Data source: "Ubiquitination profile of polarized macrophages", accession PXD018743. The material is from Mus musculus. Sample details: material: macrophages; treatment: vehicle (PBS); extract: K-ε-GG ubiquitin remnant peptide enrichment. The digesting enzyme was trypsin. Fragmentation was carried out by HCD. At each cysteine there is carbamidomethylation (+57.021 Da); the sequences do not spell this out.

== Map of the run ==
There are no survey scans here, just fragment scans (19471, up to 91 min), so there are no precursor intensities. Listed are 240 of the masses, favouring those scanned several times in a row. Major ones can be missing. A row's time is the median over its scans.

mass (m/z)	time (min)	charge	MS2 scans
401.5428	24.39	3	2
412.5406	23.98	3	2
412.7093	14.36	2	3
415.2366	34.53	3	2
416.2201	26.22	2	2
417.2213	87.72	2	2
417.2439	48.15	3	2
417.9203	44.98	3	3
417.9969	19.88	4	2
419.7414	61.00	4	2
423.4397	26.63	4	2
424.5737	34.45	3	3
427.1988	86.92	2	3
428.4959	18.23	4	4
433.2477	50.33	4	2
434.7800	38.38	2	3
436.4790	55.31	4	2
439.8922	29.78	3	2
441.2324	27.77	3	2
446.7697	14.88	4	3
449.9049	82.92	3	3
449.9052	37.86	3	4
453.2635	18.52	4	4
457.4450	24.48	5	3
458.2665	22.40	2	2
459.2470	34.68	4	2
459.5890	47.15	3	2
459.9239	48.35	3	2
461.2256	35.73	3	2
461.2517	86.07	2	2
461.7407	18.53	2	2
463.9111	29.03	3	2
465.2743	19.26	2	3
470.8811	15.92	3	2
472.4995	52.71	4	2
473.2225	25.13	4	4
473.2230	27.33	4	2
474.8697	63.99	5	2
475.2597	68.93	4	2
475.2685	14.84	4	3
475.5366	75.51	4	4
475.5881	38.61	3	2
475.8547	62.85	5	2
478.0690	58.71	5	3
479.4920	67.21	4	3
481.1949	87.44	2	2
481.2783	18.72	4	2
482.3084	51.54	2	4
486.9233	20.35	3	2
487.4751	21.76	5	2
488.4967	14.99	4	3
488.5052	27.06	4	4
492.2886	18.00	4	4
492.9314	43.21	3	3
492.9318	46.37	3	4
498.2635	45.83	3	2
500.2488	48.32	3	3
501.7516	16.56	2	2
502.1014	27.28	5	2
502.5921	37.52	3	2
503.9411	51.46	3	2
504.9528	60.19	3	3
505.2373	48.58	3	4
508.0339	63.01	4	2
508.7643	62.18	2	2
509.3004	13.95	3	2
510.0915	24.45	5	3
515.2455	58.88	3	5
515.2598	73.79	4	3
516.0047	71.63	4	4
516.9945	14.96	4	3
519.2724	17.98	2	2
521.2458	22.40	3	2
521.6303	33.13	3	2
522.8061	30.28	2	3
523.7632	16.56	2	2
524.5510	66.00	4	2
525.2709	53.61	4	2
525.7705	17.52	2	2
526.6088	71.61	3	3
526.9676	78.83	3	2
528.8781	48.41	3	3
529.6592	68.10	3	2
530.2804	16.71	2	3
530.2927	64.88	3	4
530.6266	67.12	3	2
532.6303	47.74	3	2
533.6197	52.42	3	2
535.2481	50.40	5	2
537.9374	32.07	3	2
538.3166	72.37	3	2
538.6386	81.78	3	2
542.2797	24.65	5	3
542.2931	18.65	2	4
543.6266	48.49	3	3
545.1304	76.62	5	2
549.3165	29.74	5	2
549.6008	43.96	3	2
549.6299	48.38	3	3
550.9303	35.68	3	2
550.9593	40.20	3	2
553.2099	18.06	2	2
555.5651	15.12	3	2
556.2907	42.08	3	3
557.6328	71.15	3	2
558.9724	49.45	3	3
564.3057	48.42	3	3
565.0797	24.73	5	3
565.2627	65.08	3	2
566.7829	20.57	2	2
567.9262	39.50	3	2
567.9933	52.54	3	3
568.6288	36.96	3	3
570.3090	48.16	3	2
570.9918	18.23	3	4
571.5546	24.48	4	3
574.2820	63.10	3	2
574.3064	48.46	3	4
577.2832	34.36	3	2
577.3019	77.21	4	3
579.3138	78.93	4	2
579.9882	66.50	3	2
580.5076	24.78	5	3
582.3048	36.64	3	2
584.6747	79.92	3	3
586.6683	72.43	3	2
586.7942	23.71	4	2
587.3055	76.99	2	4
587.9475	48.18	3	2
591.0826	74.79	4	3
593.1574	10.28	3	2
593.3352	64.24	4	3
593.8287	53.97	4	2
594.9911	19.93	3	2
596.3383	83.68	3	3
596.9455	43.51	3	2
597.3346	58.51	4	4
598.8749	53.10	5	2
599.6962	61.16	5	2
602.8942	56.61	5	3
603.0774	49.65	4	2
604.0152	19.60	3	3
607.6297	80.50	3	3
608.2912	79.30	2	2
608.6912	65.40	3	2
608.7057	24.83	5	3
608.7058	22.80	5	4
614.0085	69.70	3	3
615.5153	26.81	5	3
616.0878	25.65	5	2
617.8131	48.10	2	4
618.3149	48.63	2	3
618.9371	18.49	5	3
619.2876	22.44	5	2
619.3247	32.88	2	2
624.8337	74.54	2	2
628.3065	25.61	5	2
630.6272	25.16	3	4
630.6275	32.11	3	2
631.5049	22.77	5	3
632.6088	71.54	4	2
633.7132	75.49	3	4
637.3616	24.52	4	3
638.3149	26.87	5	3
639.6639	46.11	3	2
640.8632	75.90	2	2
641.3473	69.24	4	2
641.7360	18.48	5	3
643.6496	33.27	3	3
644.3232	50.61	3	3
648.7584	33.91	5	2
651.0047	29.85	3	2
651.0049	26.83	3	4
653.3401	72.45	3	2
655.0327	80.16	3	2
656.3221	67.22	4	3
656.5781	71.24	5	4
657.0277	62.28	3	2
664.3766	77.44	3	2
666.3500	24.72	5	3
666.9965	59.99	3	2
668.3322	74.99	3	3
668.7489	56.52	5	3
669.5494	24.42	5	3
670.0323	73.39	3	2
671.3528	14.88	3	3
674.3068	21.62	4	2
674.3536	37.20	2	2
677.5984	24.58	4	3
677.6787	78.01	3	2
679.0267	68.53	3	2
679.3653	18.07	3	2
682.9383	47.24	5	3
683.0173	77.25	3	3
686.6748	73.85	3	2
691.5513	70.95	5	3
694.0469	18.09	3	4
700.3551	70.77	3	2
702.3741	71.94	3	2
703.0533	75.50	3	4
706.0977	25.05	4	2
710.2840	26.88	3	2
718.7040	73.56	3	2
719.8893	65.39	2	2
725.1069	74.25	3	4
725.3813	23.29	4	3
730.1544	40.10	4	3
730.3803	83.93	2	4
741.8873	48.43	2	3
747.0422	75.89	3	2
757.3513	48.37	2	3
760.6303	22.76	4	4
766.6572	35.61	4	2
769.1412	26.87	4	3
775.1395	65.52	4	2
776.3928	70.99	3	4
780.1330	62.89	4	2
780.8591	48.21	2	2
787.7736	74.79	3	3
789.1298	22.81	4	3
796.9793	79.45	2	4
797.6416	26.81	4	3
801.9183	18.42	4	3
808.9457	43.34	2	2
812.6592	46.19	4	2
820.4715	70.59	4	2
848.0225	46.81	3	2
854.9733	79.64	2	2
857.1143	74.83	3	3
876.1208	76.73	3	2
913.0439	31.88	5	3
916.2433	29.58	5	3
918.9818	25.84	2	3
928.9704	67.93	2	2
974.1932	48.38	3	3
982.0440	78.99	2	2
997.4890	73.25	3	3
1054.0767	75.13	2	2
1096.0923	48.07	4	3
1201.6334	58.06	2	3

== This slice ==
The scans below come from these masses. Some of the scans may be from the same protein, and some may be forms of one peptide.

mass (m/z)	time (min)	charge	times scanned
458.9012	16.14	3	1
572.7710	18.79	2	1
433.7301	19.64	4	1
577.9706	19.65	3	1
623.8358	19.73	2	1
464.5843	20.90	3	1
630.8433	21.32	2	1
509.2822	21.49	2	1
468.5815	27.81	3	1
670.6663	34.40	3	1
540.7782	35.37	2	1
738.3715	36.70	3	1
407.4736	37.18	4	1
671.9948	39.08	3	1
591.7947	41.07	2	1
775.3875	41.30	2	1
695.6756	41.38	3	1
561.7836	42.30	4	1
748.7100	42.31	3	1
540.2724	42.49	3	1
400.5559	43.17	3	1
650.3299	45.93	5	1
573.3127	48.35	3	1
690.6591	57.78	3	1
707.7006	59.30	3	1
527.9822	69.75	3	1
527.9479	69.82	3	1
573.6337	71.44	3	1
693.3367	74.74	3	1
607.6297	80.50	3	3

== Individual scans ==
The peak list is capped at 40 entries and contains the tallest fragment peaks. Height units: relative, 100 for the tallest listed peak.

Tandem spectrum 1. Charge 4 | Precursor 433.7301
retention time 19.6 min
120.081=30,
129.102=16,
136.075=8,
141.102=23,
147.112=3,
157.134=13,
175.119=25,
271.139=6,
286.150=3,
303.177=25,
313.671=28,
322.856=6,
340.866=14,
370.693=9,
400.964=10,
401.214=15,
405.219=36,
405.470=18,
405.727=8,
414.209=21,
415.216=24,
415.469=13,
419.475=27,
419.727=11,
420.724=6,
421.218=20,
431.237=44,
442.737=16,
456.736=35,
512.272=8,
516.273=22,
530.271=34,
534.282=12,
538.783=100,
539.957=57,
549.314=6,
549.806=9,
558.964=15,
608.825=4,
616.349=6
Fragment matches: [(120.081, "imm. F"), (175.119, "y1"), (286.150, "y2-NH3"), (303.177, "y2"), (313.671, "b5^2"), (370.693, "b6^2"), (414.209, "y3-NH3"), (421.218, "b7^2"), (431.237, "y3"), (456.736, "b8^2"), (530.271, "b9^2")]
Proposed sequence: TRRPDNTAFK(+114.04)QQR (high)
Source protein: Cell cycle control protein 50A (Tmem30a, Q8VEK0)

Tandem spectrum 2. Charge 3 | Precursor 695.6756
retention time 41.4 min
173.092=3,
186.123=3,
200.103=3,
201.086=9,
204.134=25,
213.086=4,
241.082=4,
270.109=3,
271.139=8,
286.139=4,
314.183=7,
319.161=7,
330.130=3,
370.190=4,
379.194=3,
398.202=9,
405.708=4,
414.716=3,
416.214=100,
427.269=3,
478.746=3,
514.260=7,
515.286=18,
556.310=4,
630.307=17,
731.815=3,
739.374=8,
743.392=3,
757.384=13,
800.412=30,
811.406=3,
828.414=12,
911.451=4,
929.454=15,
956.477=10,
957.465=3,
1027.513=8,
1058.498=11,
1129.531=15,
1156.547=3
Fragment matches: [(173.092, "int. AE-CO"), (186.123, "y2-H2O"), (200.103, "int. AQ"), (201.086, "int. AE"), (204.134, "y2"), (213.086, "int. PD"), (270.109, "int. PDG"), (271.139, "int. AQA"), (286.139, "int. GLD"), (314.183, "b2"), (319.161, "y3"), (330.130, "int. AEE"), (370.190, "b6-H2O^2"), (379.194, "b6^2"), (398.202, "y4-H2O"), (405.708, "b7-H2O^2"), (414.716, "b7^2"), (416.214, "y4"), (427.269, "b3"), (478.746, "b8^2"), (514.260, "b9^2"), (515.286, "y5"), (556.310, "b4"), (630.307, "y6"), (739.374, "b6-H2O"), (743.392, "y7"), (757.384, "b6"), (800.412, "y8"), (828.414, "b7"), (911.451, "y9-H2O"), (929.454, "y9"), (956.477, "b8"), (1027.513, "b9"), (1058.498, "y10"), (1129.531, "y11"), (1156.547, "b10")]
Proposed sequence: AK(+114.04)LENSAQAEEGLDVPDGK (high)
Source protein: E3 ubiquitin-protein ligase Mdm2 (Mdm2, P23804)

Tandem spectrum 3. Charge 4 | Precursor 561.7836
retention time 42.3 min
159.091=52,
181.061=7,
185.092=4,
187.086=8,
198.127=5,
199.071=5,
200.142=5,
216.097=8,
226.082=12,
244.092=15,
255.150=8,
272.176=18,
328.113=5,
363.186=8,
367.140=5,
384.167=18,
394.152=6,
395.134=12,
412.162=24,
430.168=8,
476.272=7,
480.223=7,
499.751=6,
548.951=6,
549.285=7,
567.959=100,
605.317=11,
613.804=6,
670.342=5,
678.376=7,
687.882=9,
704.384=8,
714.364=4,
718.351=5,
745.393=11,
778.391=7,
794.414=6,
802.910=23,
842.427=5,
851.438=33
Fragment matches: [(159.091, "imm. W"), (216.097, "a2"), (226.082, "b2-H2O"), (244.092, "b2"), (328.113, "int. PDD"), (363.186, "y3"), (412.162, "b3-H2O"), (430.168, "b3"), (476.272, "y4"), (567.959, "y14^3"), (605.317, "y5"), (687.882, "y11^2"), (704.384, "y6"), (745.393, "y12^2"), (802.910, "y13^2"), (842.427, "y14-H2O^2"), (851.438, "y14^2")]
Proposed sequence: ENWLPDDK(+114.04)GKDKVEISEK (low); alternatively ENWLPDDKGKDK(+114.04)VEISEK (very low); alternatively ENWLPDDKGK(+114.04)DKVEISEK (very low)
The peaks do not settle the modification site.
Source protein: E3 ubiquitin-protein ligase Mdm2 (Mdm2, P23804)

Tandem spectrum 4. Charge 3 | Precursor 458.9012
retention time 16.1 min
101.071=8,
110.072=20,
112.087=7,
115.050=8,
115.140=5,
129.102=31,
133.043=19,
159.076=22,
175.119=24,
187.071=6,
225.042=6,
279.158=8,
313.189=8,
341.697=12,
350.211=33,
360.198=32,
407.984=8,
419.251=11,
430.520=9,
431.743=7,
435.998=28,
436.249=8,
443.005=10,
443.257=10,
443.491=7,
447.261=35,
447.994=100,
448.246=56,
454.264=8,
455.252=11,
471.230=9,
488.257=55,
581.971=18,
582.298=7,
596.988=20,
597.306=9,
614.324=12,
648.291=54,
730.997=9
Fragment matches: no assignments
Proposed sequence: not identified

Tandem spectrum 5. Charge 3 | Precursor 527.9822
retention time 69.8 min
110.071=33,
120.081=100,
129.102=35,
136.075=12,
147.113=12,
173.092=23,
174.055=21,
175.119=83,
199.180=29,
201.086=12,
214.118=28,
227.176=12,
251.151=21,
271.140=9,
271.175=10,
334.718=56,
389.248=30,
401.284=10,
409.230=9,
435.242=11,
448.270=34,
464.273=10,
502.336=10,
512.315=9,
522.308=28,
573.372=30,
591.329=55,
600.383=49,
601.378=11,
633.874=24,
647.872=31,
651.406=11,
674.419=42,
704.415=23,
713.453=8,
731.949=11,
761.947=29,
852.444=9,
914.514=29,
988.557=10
Fragment matches: no assignments
Proposed sequence: no peptide assigned

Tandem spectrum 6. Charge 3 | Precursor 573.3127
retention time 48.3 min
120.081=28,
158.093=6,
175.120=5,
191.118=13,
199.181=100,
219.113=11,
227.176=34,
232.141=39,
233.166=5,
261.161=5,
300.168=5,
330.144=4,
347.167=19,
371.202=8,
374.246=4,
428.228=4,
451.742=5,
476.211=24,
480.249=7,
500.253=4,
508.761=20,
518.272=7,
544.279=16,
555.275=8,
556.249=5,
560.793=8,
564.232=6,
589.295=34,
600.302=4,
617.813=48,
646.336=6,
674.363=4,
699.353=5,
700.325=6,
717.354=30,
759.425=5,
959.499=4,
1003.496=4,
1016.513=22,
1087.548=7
Fragment matches: no assignments
Proposed sequence: unknown

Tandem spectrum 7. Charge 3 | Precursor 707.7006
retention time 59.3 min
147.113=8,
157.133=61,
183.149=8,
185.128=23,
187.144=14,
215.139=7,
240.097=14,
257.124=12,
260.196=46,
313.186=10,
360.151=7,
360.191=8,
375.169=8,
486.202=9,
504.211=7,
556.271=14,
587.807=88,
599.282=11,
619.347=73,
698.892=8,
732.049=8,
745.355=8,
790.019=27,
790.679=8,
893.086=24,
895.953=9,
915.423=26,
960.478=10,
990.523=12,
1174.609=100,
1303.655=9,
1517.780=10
Fragment matches: [(147.113, "y1"), (157.133, "a2"), (185.128, "b2"), (187.144, "int. TL-CO"), (215.139, "int. TL"), (257.124, "int. QQ"), (260.196, "y2"), (313.186, "b3"), (556.271, "int. PSEK(+114.04)"), (587.807, "y9^2"), (619.347, "y5"), (895.953, "y14-H2O^2"), (960.478, "y15-NH3^2"), (990.523, "y7"), (1174.609, "y9"), (1303.655, "y10"), (1517.780, "y12")]
Proposed sequence: ALQQYTLEPSEK(+114.04)PFDLK (high)
Source protein: Coatomer subunit gamma-1 (Copg1, Q9QZE5)

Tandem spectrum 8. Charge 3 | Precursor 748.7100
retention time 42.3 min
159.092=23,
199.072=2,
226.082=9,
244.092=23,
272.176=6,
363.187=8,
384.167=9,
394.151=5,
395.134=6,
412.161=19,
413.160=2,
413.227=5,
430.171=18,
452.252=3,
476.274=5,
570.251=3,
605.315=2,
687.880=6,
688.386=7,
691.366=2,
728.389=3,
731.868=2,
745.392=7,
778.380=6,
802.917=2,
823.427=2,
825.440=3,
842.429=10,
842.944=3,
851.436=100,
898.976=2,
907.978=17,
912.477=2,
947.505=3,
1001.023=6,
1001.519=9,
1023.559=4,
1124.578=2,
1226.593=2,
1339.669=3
Fragment matches: [(159.092, "imm. W"), (226.082, "b2-H2O"), (244.092, "b2"), (363.187, "y3"), (412.161, "b3-H2O"), (430.171, "b3"), (476.274, "y4"), (570.251, "int. PDDK(+114.04)"), (605.315, "y5"), (687.880, "y11^2"), (688.386, "y11^2 isotope"), (745.392, "y12^2"), (802.917, "y13^2"), (842.429, "y14-H2O^2"), (851.436, "y14^2"), (898.976, "y15-H2O^2"), (907.978, "y15^2"), (947.505, "y8"), (1001.023, "y16^2"), (1001.519, "y16^2 isotope")]
Proposed sequence: ENWLPDDK(+114.04)GKDKVEISEK (medium); alternatively ENWLPDDKGK(+114.04)DKVEISEK (very low)
The peaks do not settle the modification site.
Source protein: E3 ubiquitin-protein ligase Mdm2 (Mdm2, P23804)

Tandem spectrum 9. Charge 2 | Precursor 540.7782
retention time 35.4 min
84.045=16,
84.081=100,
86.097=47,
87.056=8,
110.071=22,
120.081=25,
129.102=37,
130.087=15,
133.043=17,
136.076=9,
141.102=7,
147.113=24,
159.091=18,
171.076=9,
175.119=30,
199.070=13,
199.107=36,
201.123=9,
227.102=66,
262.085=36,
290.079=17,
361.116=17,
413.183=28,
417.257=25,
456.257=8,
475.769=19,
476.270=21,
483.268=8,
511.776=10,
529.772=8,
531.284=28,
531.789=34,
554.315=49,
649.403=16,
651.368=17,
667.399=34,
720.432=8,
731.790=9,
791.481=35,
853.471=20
Fragment matches: [(84.045, "imm. E-H2O"), (84.081, "imm. K-NH3"), (86.097, "imm. L/I"), (120.081, "imm. F"), (129.102, "y1-H2O"), (130.087, "y1-NH3"), (133.043, "a1"), (147.113, "y1"), (262.085, "a2"), (290.079, "b2"), (361.116, "b3"), (649.403, "y4"), (720.432, "y5"), (791.481, "y6")]
Proposed sequence: CEAAFK(+114.04)LK (high)
Source protein: Chromodomain-helicase-DNA-binding protein 8 (Chd8, Q09XV5)

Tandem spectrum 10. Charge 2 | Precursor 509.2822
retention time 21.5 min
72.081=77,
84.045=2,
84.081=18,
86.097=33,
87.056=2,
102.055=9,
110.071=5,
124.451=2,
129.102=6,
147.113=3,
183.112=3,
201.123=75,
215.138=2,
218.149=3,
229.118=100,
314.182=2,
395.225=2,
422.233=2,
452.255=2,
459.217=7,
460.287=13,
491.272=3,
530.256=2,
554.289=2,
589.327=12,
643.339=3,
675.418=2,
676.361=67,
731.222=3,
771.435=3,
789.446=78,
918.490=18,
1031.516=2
Fragment matches: [(72.081, "imm. V"), (84.045, "imm. E-H2O"), (84.081, "imm. K-NH3"), (86.097, "imm. L/I"), (102.055, "imm. E"), (129.102, "y1-H2O"), (147.113, "y1"), (201.123, "a2"), (218.149, "y2"), (229.118, "b2"), (314.182, "int. K(+114.04)A"), (395.225, "y6^2"), (459.217, "int. SEK(+114.04)"), (460.287, "y3"), (530.256, "int. SEK(+114.04)A"), (589.327, "y4"), (676.361, "y5"), (771.435, "y6-H2O"), (789.446, "y6"), (918.490, "y7")]
Proposed sequence: VEISEK(+114.04)AK (high)
Source protein: E3 ubiquitin-protein ligase Mdm2 (Mdm2, P23804)

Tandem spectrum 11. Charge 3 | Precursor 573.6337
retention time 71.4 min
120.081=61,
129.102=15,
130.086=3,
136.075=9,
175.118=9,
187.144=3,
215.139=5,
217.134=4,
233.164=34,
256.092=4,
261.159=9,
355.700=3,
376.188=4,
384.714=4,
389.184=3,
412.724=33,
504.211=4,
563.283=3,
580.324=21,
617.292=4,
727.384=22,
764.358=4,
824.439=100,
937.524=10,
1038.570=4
Fragment matches: [(120.081, "imm. F"), (136.075, "imm. Y"), (175.118, "y1"), (187.144, "int. TL-CO"), (215.139, "int. TL"), (233.164, "a2"), (261.159, "b2"), (376.188, "b3"), (412.724, "y5^2"), (580.324, "y3"), (727.384, "y4"), (764.358, "b7-H2O"), (824.439, "y5"), (937.524, "y6"), (1038.570, "y7")]
Proposed sequence: FIDTGFTLPFYK(+114.04)R (high)
Source protein: NEDD4-like E3 ubiquitin-protein ligase WWP2 (Wwp2, Q9DBH0)

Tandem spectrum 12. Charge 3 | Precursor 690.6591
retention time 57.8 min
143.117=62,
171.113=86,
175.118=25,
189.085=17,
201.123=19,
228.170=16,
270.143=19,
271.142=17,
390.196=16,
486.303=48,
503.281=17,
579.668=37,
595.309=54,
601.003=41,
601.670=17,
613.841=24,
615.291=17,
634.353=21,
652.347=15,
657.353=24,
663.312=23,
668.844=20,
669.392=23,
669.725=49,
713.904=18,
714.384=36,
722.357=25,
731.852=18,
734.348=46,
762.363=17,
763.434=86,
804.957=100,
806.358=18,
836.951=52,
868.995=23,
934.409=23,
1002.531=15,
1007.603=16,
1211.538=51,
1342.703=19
Fragment matches: [(143.117, "a2"), (171.113, "b2"), (390.196, "y3"), (503.281, "y4"), (663.312, "y5"), (734.348, "y6"), (1211.538, "y10")]
Proposed sequence: VAVTDMK(+114.04)SDFQACLNEK (fairly high)
Source protein: Iron-responsive element-binding protein 2 (Ireb2, Q811J3)

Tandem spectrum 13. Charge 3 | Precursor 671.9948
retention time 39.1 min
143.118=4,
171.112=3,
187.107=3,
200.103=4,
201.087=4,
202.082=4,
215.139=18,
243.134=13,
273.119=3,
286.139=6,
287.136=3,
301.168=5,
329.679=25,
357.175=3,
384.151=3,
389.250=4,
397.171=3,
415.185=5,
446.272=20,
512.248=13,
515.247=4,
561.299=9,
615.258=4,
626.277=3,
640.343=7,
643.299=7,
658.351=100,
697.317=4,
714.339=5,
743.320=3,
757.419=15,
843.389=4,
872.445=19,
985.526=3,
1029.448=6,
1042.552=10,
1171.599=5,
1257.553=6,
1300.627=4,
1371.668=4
Fragment matches: [(143.118, "int. GL-CO"), (171.112, "int. GL"), (200.103, "int. AQ"), (201.087, "int. AE"), (202.082, "int. NS"), (215.139, "a2"), (243.134, "b2"), (273.119, "int. NSA"), (286.139, "int. GLD"), (287.136, "int. SAQ"), (329.679, "y5^2"), (357.175, "b3"), (389.250, "y2"), (415.185, "int. EGLD"), (446.272, "y3"), (512.248, "int. PDGK(+114.04)"), (515.247, "b5"), (561.299, "y4"), (626.277, "b6-NH3"), (640.343, "y5-H2O"), (643.299, "b6"), (658.351, "y5"), (697.317, "b7-NH3"), (714.339, "b7"), (757.419, "y6"), (843.389, "b8"), (872.445, "y7"), (985.526, "y8"), (1029.448, "b10"), (1042.552, "y9"), (1171.599, "y10"), (1257.553, "b12"), (1300.627, "y11"), (1371.668, "y12")]
Proposed sequence: LENSAQAEEGLDVPDGK(+114.04)K (high)
Source protein: E3 ubiquitin-protein ligase Mdm2 (Mdm2, P23804)

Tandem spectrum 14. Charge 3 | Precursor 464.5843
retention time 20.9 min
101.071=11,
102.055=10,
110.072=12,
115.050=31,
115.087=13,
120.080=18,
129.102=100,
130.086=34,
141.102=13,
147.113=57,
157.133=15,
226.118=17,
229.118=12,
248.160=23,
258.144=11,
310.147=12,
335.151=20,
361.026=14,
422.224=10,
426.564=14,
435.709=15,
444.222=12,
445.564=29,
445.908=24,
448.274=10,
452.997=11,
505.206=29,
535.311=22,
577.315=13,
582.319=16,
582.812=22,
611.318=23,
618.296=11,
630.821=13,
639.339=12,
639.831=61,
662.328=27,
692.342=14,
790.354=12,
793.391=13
Fragment matches: [(102.055, "imm. E"), (129.102, "y1-H2O"), (130.086, "y1-NH3"), (147.113, "y1"), (229.118, "b2"), (248.160, "y2"), (448.274, "y4"), (577.315, "y5"), (582.319, "y9^2"), (630.821, "y10-H2O^2"), (639.831, "y10^2"), (692.342, "y6"), (793.391, "y7")]
Proposed sequence: LDK(+114.04)KTDESLTK (low); alternatively LDKK(+114.04)TDESLTK (very low)
The peaks do not settle the modification site.
Source protein: Chromodomain-helicase-DNA-binding protein 8 (Chd8, Q09XV5)

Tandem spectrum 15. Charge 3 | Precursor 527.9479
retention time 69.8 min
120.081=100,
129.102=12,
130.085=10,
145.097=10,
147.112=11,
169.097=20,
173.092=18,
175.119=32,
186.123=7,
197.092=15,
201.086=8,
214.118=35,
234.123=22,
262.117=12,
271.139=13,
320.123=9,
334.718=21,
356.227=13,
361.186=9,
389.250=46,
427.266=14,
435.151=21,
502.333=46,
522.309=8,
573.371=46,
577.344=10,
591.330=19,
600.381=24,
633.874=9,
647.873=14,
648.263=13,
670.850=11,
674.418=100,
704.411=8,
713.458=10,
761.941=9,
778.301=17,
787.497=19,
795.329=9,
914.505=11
Fragment matches: [(120.081, "imm. F"), (129.102, "y1-H2O"), (130.085, "y1-NH3"), (145.097, "int. TA-CO"), (147.112, "y1"), (173.092, "int. TA"), (186.123, "a2"), (197.092, "b2-NH3"), (214.118, "b2"), (234.123, "int. NF-CO"), (262.117, "int. NF"), (320.123, "int. FGD"), (356.227, "int. LK(+114.04)"), (361.186, "b3"), (389.250, "y2"), (427.266, "int. ALK(+114.04)"), (435.151, "int. FGDD"), (502.333, "y3"), (573.371, "y4"), (648.263, "b6"), (674.418, "y5"), (778.301, "b7-NH3"), (787.497, "y6"), (795.329, "b7")]
Proposed sequence: VNFGDDFLTALK(+114.04)K (high)
Source protein: Tubulin-specific chaperone E (Tbce, Q8CIV8)

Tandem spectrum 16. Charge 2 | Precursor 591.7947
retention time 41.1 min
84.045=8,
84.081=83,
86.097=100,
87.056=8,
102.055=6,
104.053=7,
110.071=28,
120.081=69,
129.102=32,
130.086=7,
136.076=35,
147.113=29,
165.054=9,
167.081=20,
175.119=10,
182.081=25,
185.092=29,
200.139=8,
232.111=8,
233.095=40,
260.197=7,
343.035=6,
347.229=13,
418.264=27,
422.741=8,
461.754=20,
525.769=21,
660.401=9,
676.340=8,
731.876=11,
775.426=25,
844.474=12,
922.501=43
Fragment matches: [(84.045, "imm. E-H2O"), (84.081, "imm. K-NH3"), (86.097, "imm. L/I"), (102.055, "a1"), (104.053, "imm. M"), (120.081, "imm. F"), (129.102, "y1-H2O"), (130.086, "y1-NH3"), (147.113, "y1"), (233.095, "a2"), (260.197, "y2"), (347.229, "y3"), (418.264, "y4"), (461.754, "y7^2"), (660.401, "y5"), (775.426, "y6"), (922.501, "y7")]
Proposed sequence: EMFDK(+114.04)ASLK (high)
Source protein: Chromodomain-helicase-DNA-binding protein 8 (Chd8, Q09XV5) (or a close relative)

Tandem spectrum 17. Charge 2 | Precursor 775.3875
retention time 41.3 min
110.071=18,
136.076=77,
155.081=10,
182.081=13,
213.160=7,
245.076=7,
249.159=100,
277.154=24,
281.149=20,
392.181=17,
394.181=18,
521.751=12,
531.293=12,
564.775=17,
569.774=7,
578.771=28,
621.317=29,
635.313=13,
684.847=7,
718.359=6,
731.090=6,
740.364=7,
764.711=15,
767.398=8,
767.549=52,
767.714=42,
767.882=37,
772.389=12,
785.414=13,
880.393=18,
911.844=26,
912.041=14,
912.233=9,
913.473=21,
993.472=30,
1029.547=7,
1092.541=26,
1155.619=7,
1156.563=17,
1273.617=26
Fragment matches: [(110.071, "imm. H"), (136.076, "imm. Y"), (182.081, "y1"), (213.160, "int. IV"), (245.076, "int. DE"), (249.159, "a2"), (277.154, "b2"), (281.149, "y2"), (392.181, "b3"), (394.181, "int. QQH"), (531.293, "y4"), (578.771, "b8^2"), (635.313, "b9^2"), (684.847, "b10^2"), (1029.547, "y7"), (1273.617, "y9")]
Proposed sequence: LYDEK(+114.04)QQHIVY (high)
Source protein: E3 ubiquitin-protein ligase Mdm2 (Mdm2, P23804)

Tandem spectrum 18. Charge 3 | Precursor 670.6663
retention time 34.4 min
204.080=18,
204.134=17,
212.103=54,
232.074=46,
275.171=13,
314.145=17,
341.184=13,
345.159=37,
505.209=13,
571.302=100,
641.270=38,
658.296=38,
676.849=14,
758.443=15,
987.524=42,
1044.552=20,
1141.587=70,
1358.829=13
Fragment matches: [(204.080, "a2"), (204.134, "y2"), (212.103, "int. PN"), (232.074, "b2"), (275.171, "y3"), (314.145, "int. QNA"), (345.159, "b3"), (571.302, "y11^2"), (641.270, "b6-NH3"), (658.296, "b6"), (676.849, "y13^2"), (758.443, "y6"), (987.524, "y9"), (1044.552, "y10"), (1141.587, "y11")]
Proposed sequence: CAIQNAPNPGGGDLQK(+114.04)AGK (high)
Source protein: Iron-responsive element-binding protein 2 (Ireb2, Q811J3)

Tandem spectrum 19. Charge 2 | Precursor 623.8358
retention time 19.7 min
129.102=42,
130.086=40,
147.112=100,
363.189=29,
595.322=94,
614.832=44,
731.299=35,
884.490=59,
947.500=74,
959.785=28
Fragment matches: [(129.102, "y1-H2O"), (130.086, "y1-NH3"), (147.112, "y1"), (363.189, "y3"), (595.322, "y9^2"), (614.832, "p-H2O^2"), (884.490, "b7"), (947.500, "y8")]
Proposed sequence: GK(+114.04)DKVEISEK (fairly high)
Source protein: E3 ubiquitin-protein ligase Mdm2 (Mdm2, P23804)

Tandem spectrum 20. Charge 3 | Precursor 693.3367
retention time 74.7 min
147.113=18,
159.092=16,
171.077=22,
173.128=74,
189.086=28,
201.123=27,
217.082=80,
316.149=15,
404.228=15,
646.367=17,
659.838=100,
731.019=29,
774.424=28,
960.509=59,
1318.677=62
Fragment matches: [(147.113, "y1"), (159.092, "imm. W"), (189.086, "a2"), (201.123, "y2-NH3"), (217.082, "b2"), (316.149, "int. DIS"), (404.228, "y3"), (646.367, "y4"), (659.838, "y9^2"), (774.424, "y5"), (960.509, "y6"), (1318.677, "y9")]
Proposed sequence: TDISLDDPNFWQK(+114.04)WAK (fairly high)
Source protein: Chromodomain-helicase-DNA-binding protein 8 (Chd8, Q09XV5) (or a close relative)

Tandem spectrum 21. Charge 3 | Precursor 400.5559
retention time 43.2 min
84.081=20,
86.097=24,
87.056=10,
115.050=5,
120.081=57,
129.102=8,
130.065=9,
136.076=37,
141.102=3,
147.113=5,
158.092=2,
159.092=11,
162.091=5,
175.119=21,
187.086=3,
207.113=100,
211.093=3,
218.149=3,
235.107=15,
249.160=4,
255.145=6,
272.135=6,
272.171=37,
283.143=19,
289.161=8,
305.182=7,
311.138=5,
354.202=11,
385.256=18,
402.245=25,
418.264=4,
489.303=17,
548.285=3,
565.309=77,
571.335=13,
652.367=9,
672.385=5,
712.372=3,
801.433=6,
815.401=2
Fragment matches: [(86.097, "imm. L/I"), (129.102, "a2"), (158.092, "y1-NH3"), (159.092, "imm. W"), (175.119, "y1"), (255.145, "y2-NH3"), (272.171, "y2"), (385.256, "y3"), (571.335, "y4"), (672.385, "y5"), (801.433, "y6"), (815.401, "b6")]
Proposed sequence: VGK(+114.04)ETWLPR (high)
Source protein: NEDD4-like E3 ubiquitin-protein ligase WWP2 (Wwp2, Q9DBH0)

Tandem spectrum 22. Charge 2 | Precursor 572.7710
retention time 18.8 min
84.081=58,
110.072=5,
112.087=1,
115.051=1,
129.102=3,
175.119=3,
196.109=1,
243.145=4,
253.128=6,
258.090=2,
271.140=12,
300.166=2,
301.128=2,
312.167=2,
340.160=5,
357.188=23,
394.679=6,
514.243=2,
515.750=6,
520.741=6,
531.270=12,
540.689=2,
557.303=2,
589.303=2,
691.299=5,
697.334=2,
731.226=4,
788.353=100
Fragment matches: [(112.087, "imm. R-NH3"), (175.119, "y1"), (258.090, "int. PC"), (340.160, "b2-NH3"), (357.188, "b2"), (394.679, "y6^2"), (514.243, "y4-NH3"), (515.750, "y7^2"), (531.270, "y4"), (691.299, "y5"), (788.353, "y6")]
Proposed sequence: NK(+114.04)PCPVCR (high)
Source protein: E3 ubiquitin-protein ligase Mdm2 (Mdm2, P23804)

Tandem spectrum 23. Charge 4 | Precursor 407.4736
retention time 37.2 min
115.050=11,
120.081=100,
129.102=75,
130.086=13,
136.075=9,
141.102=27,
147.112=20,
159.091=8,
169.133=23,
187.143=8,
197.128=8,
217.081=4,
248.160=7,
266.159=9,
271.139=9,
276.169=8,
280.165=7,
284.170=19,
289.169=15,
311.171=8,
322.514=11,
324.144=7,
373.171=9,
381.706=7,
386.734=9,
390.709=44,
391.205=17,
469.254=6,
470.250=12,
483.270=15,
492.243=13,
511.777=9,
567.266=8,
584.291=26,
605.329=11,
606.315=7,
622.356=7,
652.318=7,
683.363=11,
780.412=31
Fragment matches: [(120.081, "imm. F"), (129.102, "y1-H2O"), (130.086, "y1-NH3"), (147.112, "y1"), (159.091, "imm. W"), (169.133, "int. PV-CO"), (197.128, "int. PV"), (217.081, "int. DT"), (266.159, "y2-H2O"), (276.169, "b2"), (284.170, "y2"), (311.171, "int. PVN"), (324.144, "int. WH"), (390.709, "y6^2"), (470.250, "y3"), (492.243, "b4"), (511.777, "y7^2"), (567.266, "y4-NH3"), (584.291, "y4"), (605.329, "b5"), (683.363, "y5"), (780.412, "y6")]
Proposed sequence: FKDTIK(+114.04)PVNWHK (high)
Source protein: Cell cycle control protein 50A (Tmem30a, Q8VEK0)

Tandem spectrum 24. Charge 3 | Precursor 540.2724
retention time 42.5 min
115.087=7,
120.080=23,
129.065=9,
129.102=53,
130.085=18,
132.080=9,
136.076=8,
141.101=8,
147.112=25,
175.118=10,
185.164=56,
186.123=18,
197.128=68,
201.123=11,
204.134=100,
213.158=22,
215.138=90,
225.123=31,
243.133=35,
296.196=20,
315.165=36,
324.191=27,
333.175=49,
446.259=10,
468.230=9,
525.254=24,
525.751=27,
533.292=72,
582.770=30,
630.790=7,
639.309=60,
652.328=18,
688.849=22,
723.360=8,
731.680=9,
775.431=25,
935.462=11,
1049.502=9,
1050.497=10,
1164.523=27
Fragment matches: [(129.102, "y1-H2O"), (130.085, "y1-NH3"), (147.112, "y1"), (185.164, "int. LV-CO"), (186.123, "y2-H2O"), (201.123, "int. SI"), (204.134, "y2"), (213.158, "int. LV"), (215.138, "a2"), (225.123, "b2-H2O"), (243.133, "b2"), (315.165, "y3-H2O"), (324.191, "b3-H2O"), (333.175, "y3"), (446.259, "y4"), (468.230, "y7^2"), (525.254, "y8^2"), (525.751, "y8^2 isotope"), (533.292, "y5"), (582.770, "y9^2"), (630.790, "y10-NH3^2"), (639.309, "y10^2"), (688.849, "y11^2"), (775.431, "y6"), (935.462, "y7"), (1049.502, "y8"), (1050.497, "y8 isotope"), (1164.523, "y9")]
Proposed sequence: ELVLDNCK(+114.04)SIEGK (high)
Source protein: Acidic leucine-rich nuclear phosphoprotein 32 family member A (Anp32a, O35381)

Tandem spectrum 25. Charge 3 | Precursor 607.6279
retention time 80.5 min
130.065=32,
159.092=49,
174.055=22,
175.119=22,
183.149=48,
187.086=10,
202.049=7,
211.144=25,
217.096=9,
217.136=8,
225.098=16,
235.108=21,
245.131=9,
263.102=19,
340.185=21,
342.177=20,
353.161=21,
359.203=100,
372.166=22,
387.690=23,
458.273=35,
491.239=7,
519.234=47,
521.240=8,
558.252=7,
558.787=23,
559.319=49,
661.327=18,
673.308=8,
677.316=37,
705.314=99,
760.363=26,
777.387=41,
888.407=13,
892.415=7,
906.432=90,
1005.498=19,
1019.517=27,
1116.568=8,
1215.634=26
Fragment matches: no assignments
Proposed sequence: no confident match

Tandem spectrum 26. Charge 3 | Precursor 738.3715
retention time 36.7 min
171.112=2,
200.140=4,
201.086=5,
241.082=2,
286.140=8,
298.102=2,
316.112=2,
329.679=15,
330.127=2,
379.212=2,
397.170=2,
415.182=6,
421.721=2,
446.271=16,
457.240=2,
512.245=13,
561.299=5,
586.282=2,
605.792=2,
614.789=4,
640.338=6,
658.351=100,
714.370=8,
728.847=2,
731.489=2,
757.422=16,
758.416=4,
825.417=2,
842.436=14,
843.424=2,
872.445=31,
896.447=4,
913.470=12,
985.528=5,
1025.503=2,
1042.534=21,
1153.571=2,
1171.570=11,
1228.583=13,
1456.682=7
Against scan 13, the neutral mass is about 199.13 Da heavier. The peaks in common include that scan's y3, y4, y5, y5^2, y6, y7 and y8. Moved by the same mass: scan 13's b5 to 714.370 (b7 here), b6 to 842.436 (b8 here), b7 to 913.470 (b9 here), b10 to 1228.583 (b12 here), b12 to 1456.682 (b14 here).
Fragment matches: [(171.112, "int. GL"), (200.140, "b2"), (201.086, "int. AE"), (286.140, "int. GLD"), (298.102, "int. EEG-H2O"), (316.112, "int. EEG"), (329.679, "y5^2"), (330.127, "int. AEE"), (379.212, "y6^2"), (415.182, "int. EGLD"), (421.721, "b8^2"), (446.271, "y3"), (457.240, "b9^2"), (512.245, "int. PDGK(+114.04)"), (561.299, "y4"), (586.282, "b11^2"), (605.792, "b12-H2O^2"), (614.789, "b12^2"), (640.338, "y5-H2O"), (658.351, "y5"), (714.370, "b7"), (728.847, "b14^2"), (757.422, "y6"), (825.417, "b8-NH3"), (842.436, "b8"), (872.445, "y7"), (896.447, "b9-NH3"), (913.470, "b9"), (985.528, "y8"), (1171.570, "b11"), (1228.583, "b12"), (1456.682, "b14")]
Proposed sequence: AKLENSAQAEEGLDVPDGK(+114.04)K (high)
Source protein: E3 ubiquitin-protein ligase Mdm2 (Mdm2, P23804)

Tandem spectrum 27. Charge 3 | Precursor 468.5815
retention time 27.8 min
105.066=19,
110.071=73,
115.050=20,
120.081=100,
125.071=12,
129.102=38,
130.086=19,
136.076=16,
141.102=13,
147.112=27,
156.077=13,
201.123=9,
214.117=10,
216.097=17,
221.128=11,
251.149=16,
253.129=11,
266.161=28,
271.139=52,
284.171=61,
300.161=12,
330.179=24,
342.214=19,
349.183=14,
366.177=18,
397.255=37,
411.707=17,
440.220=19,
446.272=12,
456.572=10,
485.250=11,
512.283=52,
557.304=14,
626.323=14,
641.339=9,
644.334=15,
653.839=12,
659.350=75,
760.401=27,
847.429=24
Fragment matches: [(110.071, "imm. H"), (120.081, "imm. F"), (129.102, "y1-H2O"), (130.086, "y1-NH3"), (147.112, "y1"), (216.097, "int. SQ"), (251.149, "int. IH"), (266.161, "y2-H2O"), (284.171, "y2"), (330.179, "y5^2"), (342.214, "b2"), (366.177, "int. DIH"), (397.255, "y3"), (512.283, "y4"), (557.304, "b4"), (626.323, "b5-H2O"), (641.339, "y5-H2O"), (644.334, "b5"), (659.350, "y5"), (760.401, "y6"), (847.429, "y7")]
Proposed sequence: VK(+114.04)SQSTFDIHK (high)
Source protein: Chromodomain-helicase-DNA-binding protein 8 (Chd8, Q09XV5)

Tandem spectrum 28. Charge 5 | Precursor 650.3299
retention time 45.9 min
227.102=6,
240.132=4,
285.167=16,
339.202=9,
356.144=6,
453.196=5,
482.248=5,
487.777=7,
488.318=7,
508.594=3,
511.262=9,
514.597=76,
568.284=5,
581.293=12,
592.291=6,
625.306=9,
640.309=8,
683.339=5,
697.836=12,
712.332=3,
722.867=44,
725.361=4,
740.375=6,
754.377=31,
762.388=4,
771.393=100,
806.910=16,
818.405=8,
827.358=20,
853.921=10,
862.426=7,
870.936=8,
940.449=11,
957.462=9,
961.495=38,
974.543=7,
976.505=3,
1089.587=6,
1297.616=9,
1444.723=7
Fragment matches: [(227.102, "int. PE"), (285.167, "b2"), (339.202, "int. PLQ"), (356.144, "int. PEE"), (453.196, "int. PPEE"), (482.248, "y13^3"), (488.318, "y4"), (511.262, "b4"), (514.597, "y14^3"), (568.284, "b5"), (581.293, "int. PPEEK"), (625.306, "b6"), (640.309, "b11-H2O^2"), (697.836, "b12^2"), (712.332, "b7"), (722.867, "y13^2"), (754.377, "b13^2"), (762.388, "y14-H2O^2"), (771.393, "y14^2"), (806.910, "y15^2"), (818.405, "b14^2"), (827.358, "b8"), (853.921, "b15^2"), (862.426, "y16-NH3^2"), (870.936, "y16^2"), (940.449, "b9"), (961.495, "y9"), (1089.587, "y10"), (1297.616, "b11"), (1444.723, "y13")]
Proposed sequence: RQPEGGSDLK(+114.04)DPLQAPPEEKPSSSDLISR (high)
Source protein: E3 ubiquitin-protein ligase Mdm2 (Mdm2, P23804)

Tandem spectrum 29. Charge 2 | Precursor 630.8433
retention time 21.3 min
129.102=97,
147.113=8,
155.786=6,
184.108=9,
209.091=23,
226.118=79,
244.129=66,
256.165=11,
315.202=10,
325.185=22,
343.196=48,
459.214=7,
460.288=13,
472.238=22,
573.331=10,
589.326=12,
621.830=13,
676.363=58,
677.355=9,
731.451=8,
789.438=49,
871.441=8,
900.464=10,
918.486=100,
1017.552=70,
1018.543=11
Relative to scan 10, the neutral mass is about 243.12 Da heavier. Recurring here: that scan's y1, y3, y4, y5, y6 and y7. Shifted by that mass: that scan's b2 to 472.238 (b4 here).
Fragment matches: [(129.102, "y1-H2O"), (147.113, "y1"), (226.118, "b2-H2O"), (244.129, "b2"), (315.202, "a3"), (325.185, "b3-H2O"), (343.196, "b3"), (460.288, "y3"), (472.238, "b4"), (573.331, "y9^2"), (589.326, "y4"), (621.830, "p-H2O^2"), (676.363, "y5"), (789.438, "y6"), (900.464, "y7-H2O"), (918.486, "y7"), (1017.552, "y8")]
Proposed sequence: DKVEISEK(+114.04)AK (high)
Source protein: E3 ubiquitin-protein ligase Mdm2 (Mdm2, P23804)

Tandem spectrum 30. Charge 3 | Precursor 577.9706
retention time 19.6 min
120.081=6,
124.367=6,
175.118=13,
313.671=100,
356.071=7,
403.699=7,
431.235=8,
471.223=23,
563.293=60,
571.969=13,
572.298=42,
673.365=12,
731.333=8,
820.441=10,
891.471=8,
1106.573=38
Same neutral mass as scan 1, at another charge and at about the same time. The peaks in common include scan 1's b5^2, y1 and y3.
Fragment matches: [(120.081, "imm. F"), (175.118, "y1"), (313.671, "b5^2"), (431.235, "y3"), (571.969, "p-H2O^3"), (572.298, "p-NH3^3"), (673.365, "y4"), (820.441, "y5"), (891.471, "y6"), (1106.573, "y8")]
Proposed sequence: TRRPDNTAFK(+114.04)QQR (high)
Source protein: Cell cycle control protein 50A (Tmem30a, Q8VEK0)

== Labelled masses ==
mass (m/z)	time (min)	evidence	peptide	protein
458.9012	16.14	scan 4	unknown	-
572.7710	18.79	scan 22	NK(+114.04)PCPVCR	Mdm2
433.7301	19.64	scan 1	TRRPDNTAFK(+114.04)QQR	Tmem30a
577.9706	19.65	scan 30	TRRPDNTAFK(+114.04)QQR	Tmem30a
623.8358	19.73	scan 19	GK(+114.04)DKVEISEK	Mdm2
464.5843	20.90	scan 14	LDK(+114.04)KTDESLTK (site uncertain)	Chd8
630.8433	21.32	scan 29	DKVEISEK(+114.04)AK	Mdm2
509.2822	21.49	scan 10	VEISEK(+114.04)AK	Mdm2
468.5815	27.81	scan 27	VK(+114.04)SQSTFDIHK	Chd8
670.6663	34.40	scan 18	CAIQNAPNPGGGDLQK(+114.04)AGK	Ireb2
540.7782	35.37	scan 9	CEAAFK(+114.04)LK	Chd8
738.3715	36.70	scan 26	AKLENSAQAEEGLDVPDGK(+114.04)K	Mdm2
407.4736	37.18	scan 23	FKDTIK(+114.04)PVNWHK	Tmem30a
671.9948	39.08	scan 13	LENSAQAEEGLDVPDGK(+114.04)K	Mdm2
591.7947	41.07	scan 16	EMFDK(+114.04)ASLK	Chd8 (or a close relative)
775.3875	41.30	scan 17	LYDEK(+114.04)QQHIVY	Mdm2
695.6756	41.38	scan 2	AK(+114.04)LENSAQAEEGLDVPDGK	Mdm2
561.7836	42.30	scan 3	ENWLPDDK(+114.04)GKDKVEISEK (site uncertain)	Mdm2
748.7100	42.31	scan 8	ENWLPDDK(+114.04)GKDKVEISEK (site uncertain)	Mdm2
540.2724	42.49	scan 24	ELVLDNCK(+114.04)SIEGK	Anp32a
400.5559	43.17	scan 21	VGK(+114.04)ETWLPR	Wwp2
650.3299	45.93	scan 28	RQPEGGSDLK(+114.04)DPLQAPPEEKPSSSDLISR	Mdm2
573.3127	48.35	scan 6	unknown	-
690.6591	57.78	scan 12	VAVTDMK(+114.04)SDFQACLNEK	Ireb2
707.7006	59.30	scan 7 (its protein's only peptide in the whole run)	ALQQYTLEPSEK(+114.04)PFDLK	Copg1 (rests on one peptide)
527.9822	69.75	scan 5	unknown	-
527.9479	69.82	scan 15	VNFGDDFLTALK(+114.04)K	Tbce
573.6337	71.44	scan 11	FIDTGFTLPFYK(+114.04)R	Wwp2
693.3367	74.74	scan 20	TDISLDDPNFWQK(+114.04)WAK	Chd8 (or a close relative)
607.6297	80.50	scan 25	unknown	-

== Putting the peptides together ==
- Scans 1, 23 and 30: 2 peptides of Cell cycle control protein 50A (Tmem30a, Q8VEK0). These scans cover residues 25-37 and 229-240 of its 364 residues.
- Scans 2, 3, 8, 10, 13, 17, 19, 22, 26, 28 and 29: 10 peptides of E3 ubiquitin-protein ligase Mdm2 (Mdm2, P23804). These scans cover residues 66-76, 124-152, 325-362 and 470-477 of its 489 residues.
- Scans 9, 14, 16, 20 and 27: 5 peptides of Chromodomain-helicase-DNA-binding protein 8 (Chd8, Q09XV5). These scans cover residues 1268-1276, 1366-1381, 1540-1550, 1782-1789 and 1837-1847 of its 2582 residues. 2 of the peptides could also come from a close relative.
- Scans 11 and 21: 2 peptides of NEDD4-like E3 ubiquitin-protein ligase WWP2 (Wwp2, Q9DBH0). These scans cover residues 621-633 and 826-834 of its 870 residues.
- Scans 12 and 18: 2 peptides of Iron-responsive element-binding protein 2 (Ireb2, Q811J3). These scans cover residues 138-156 and 455-471 of its 963 residues.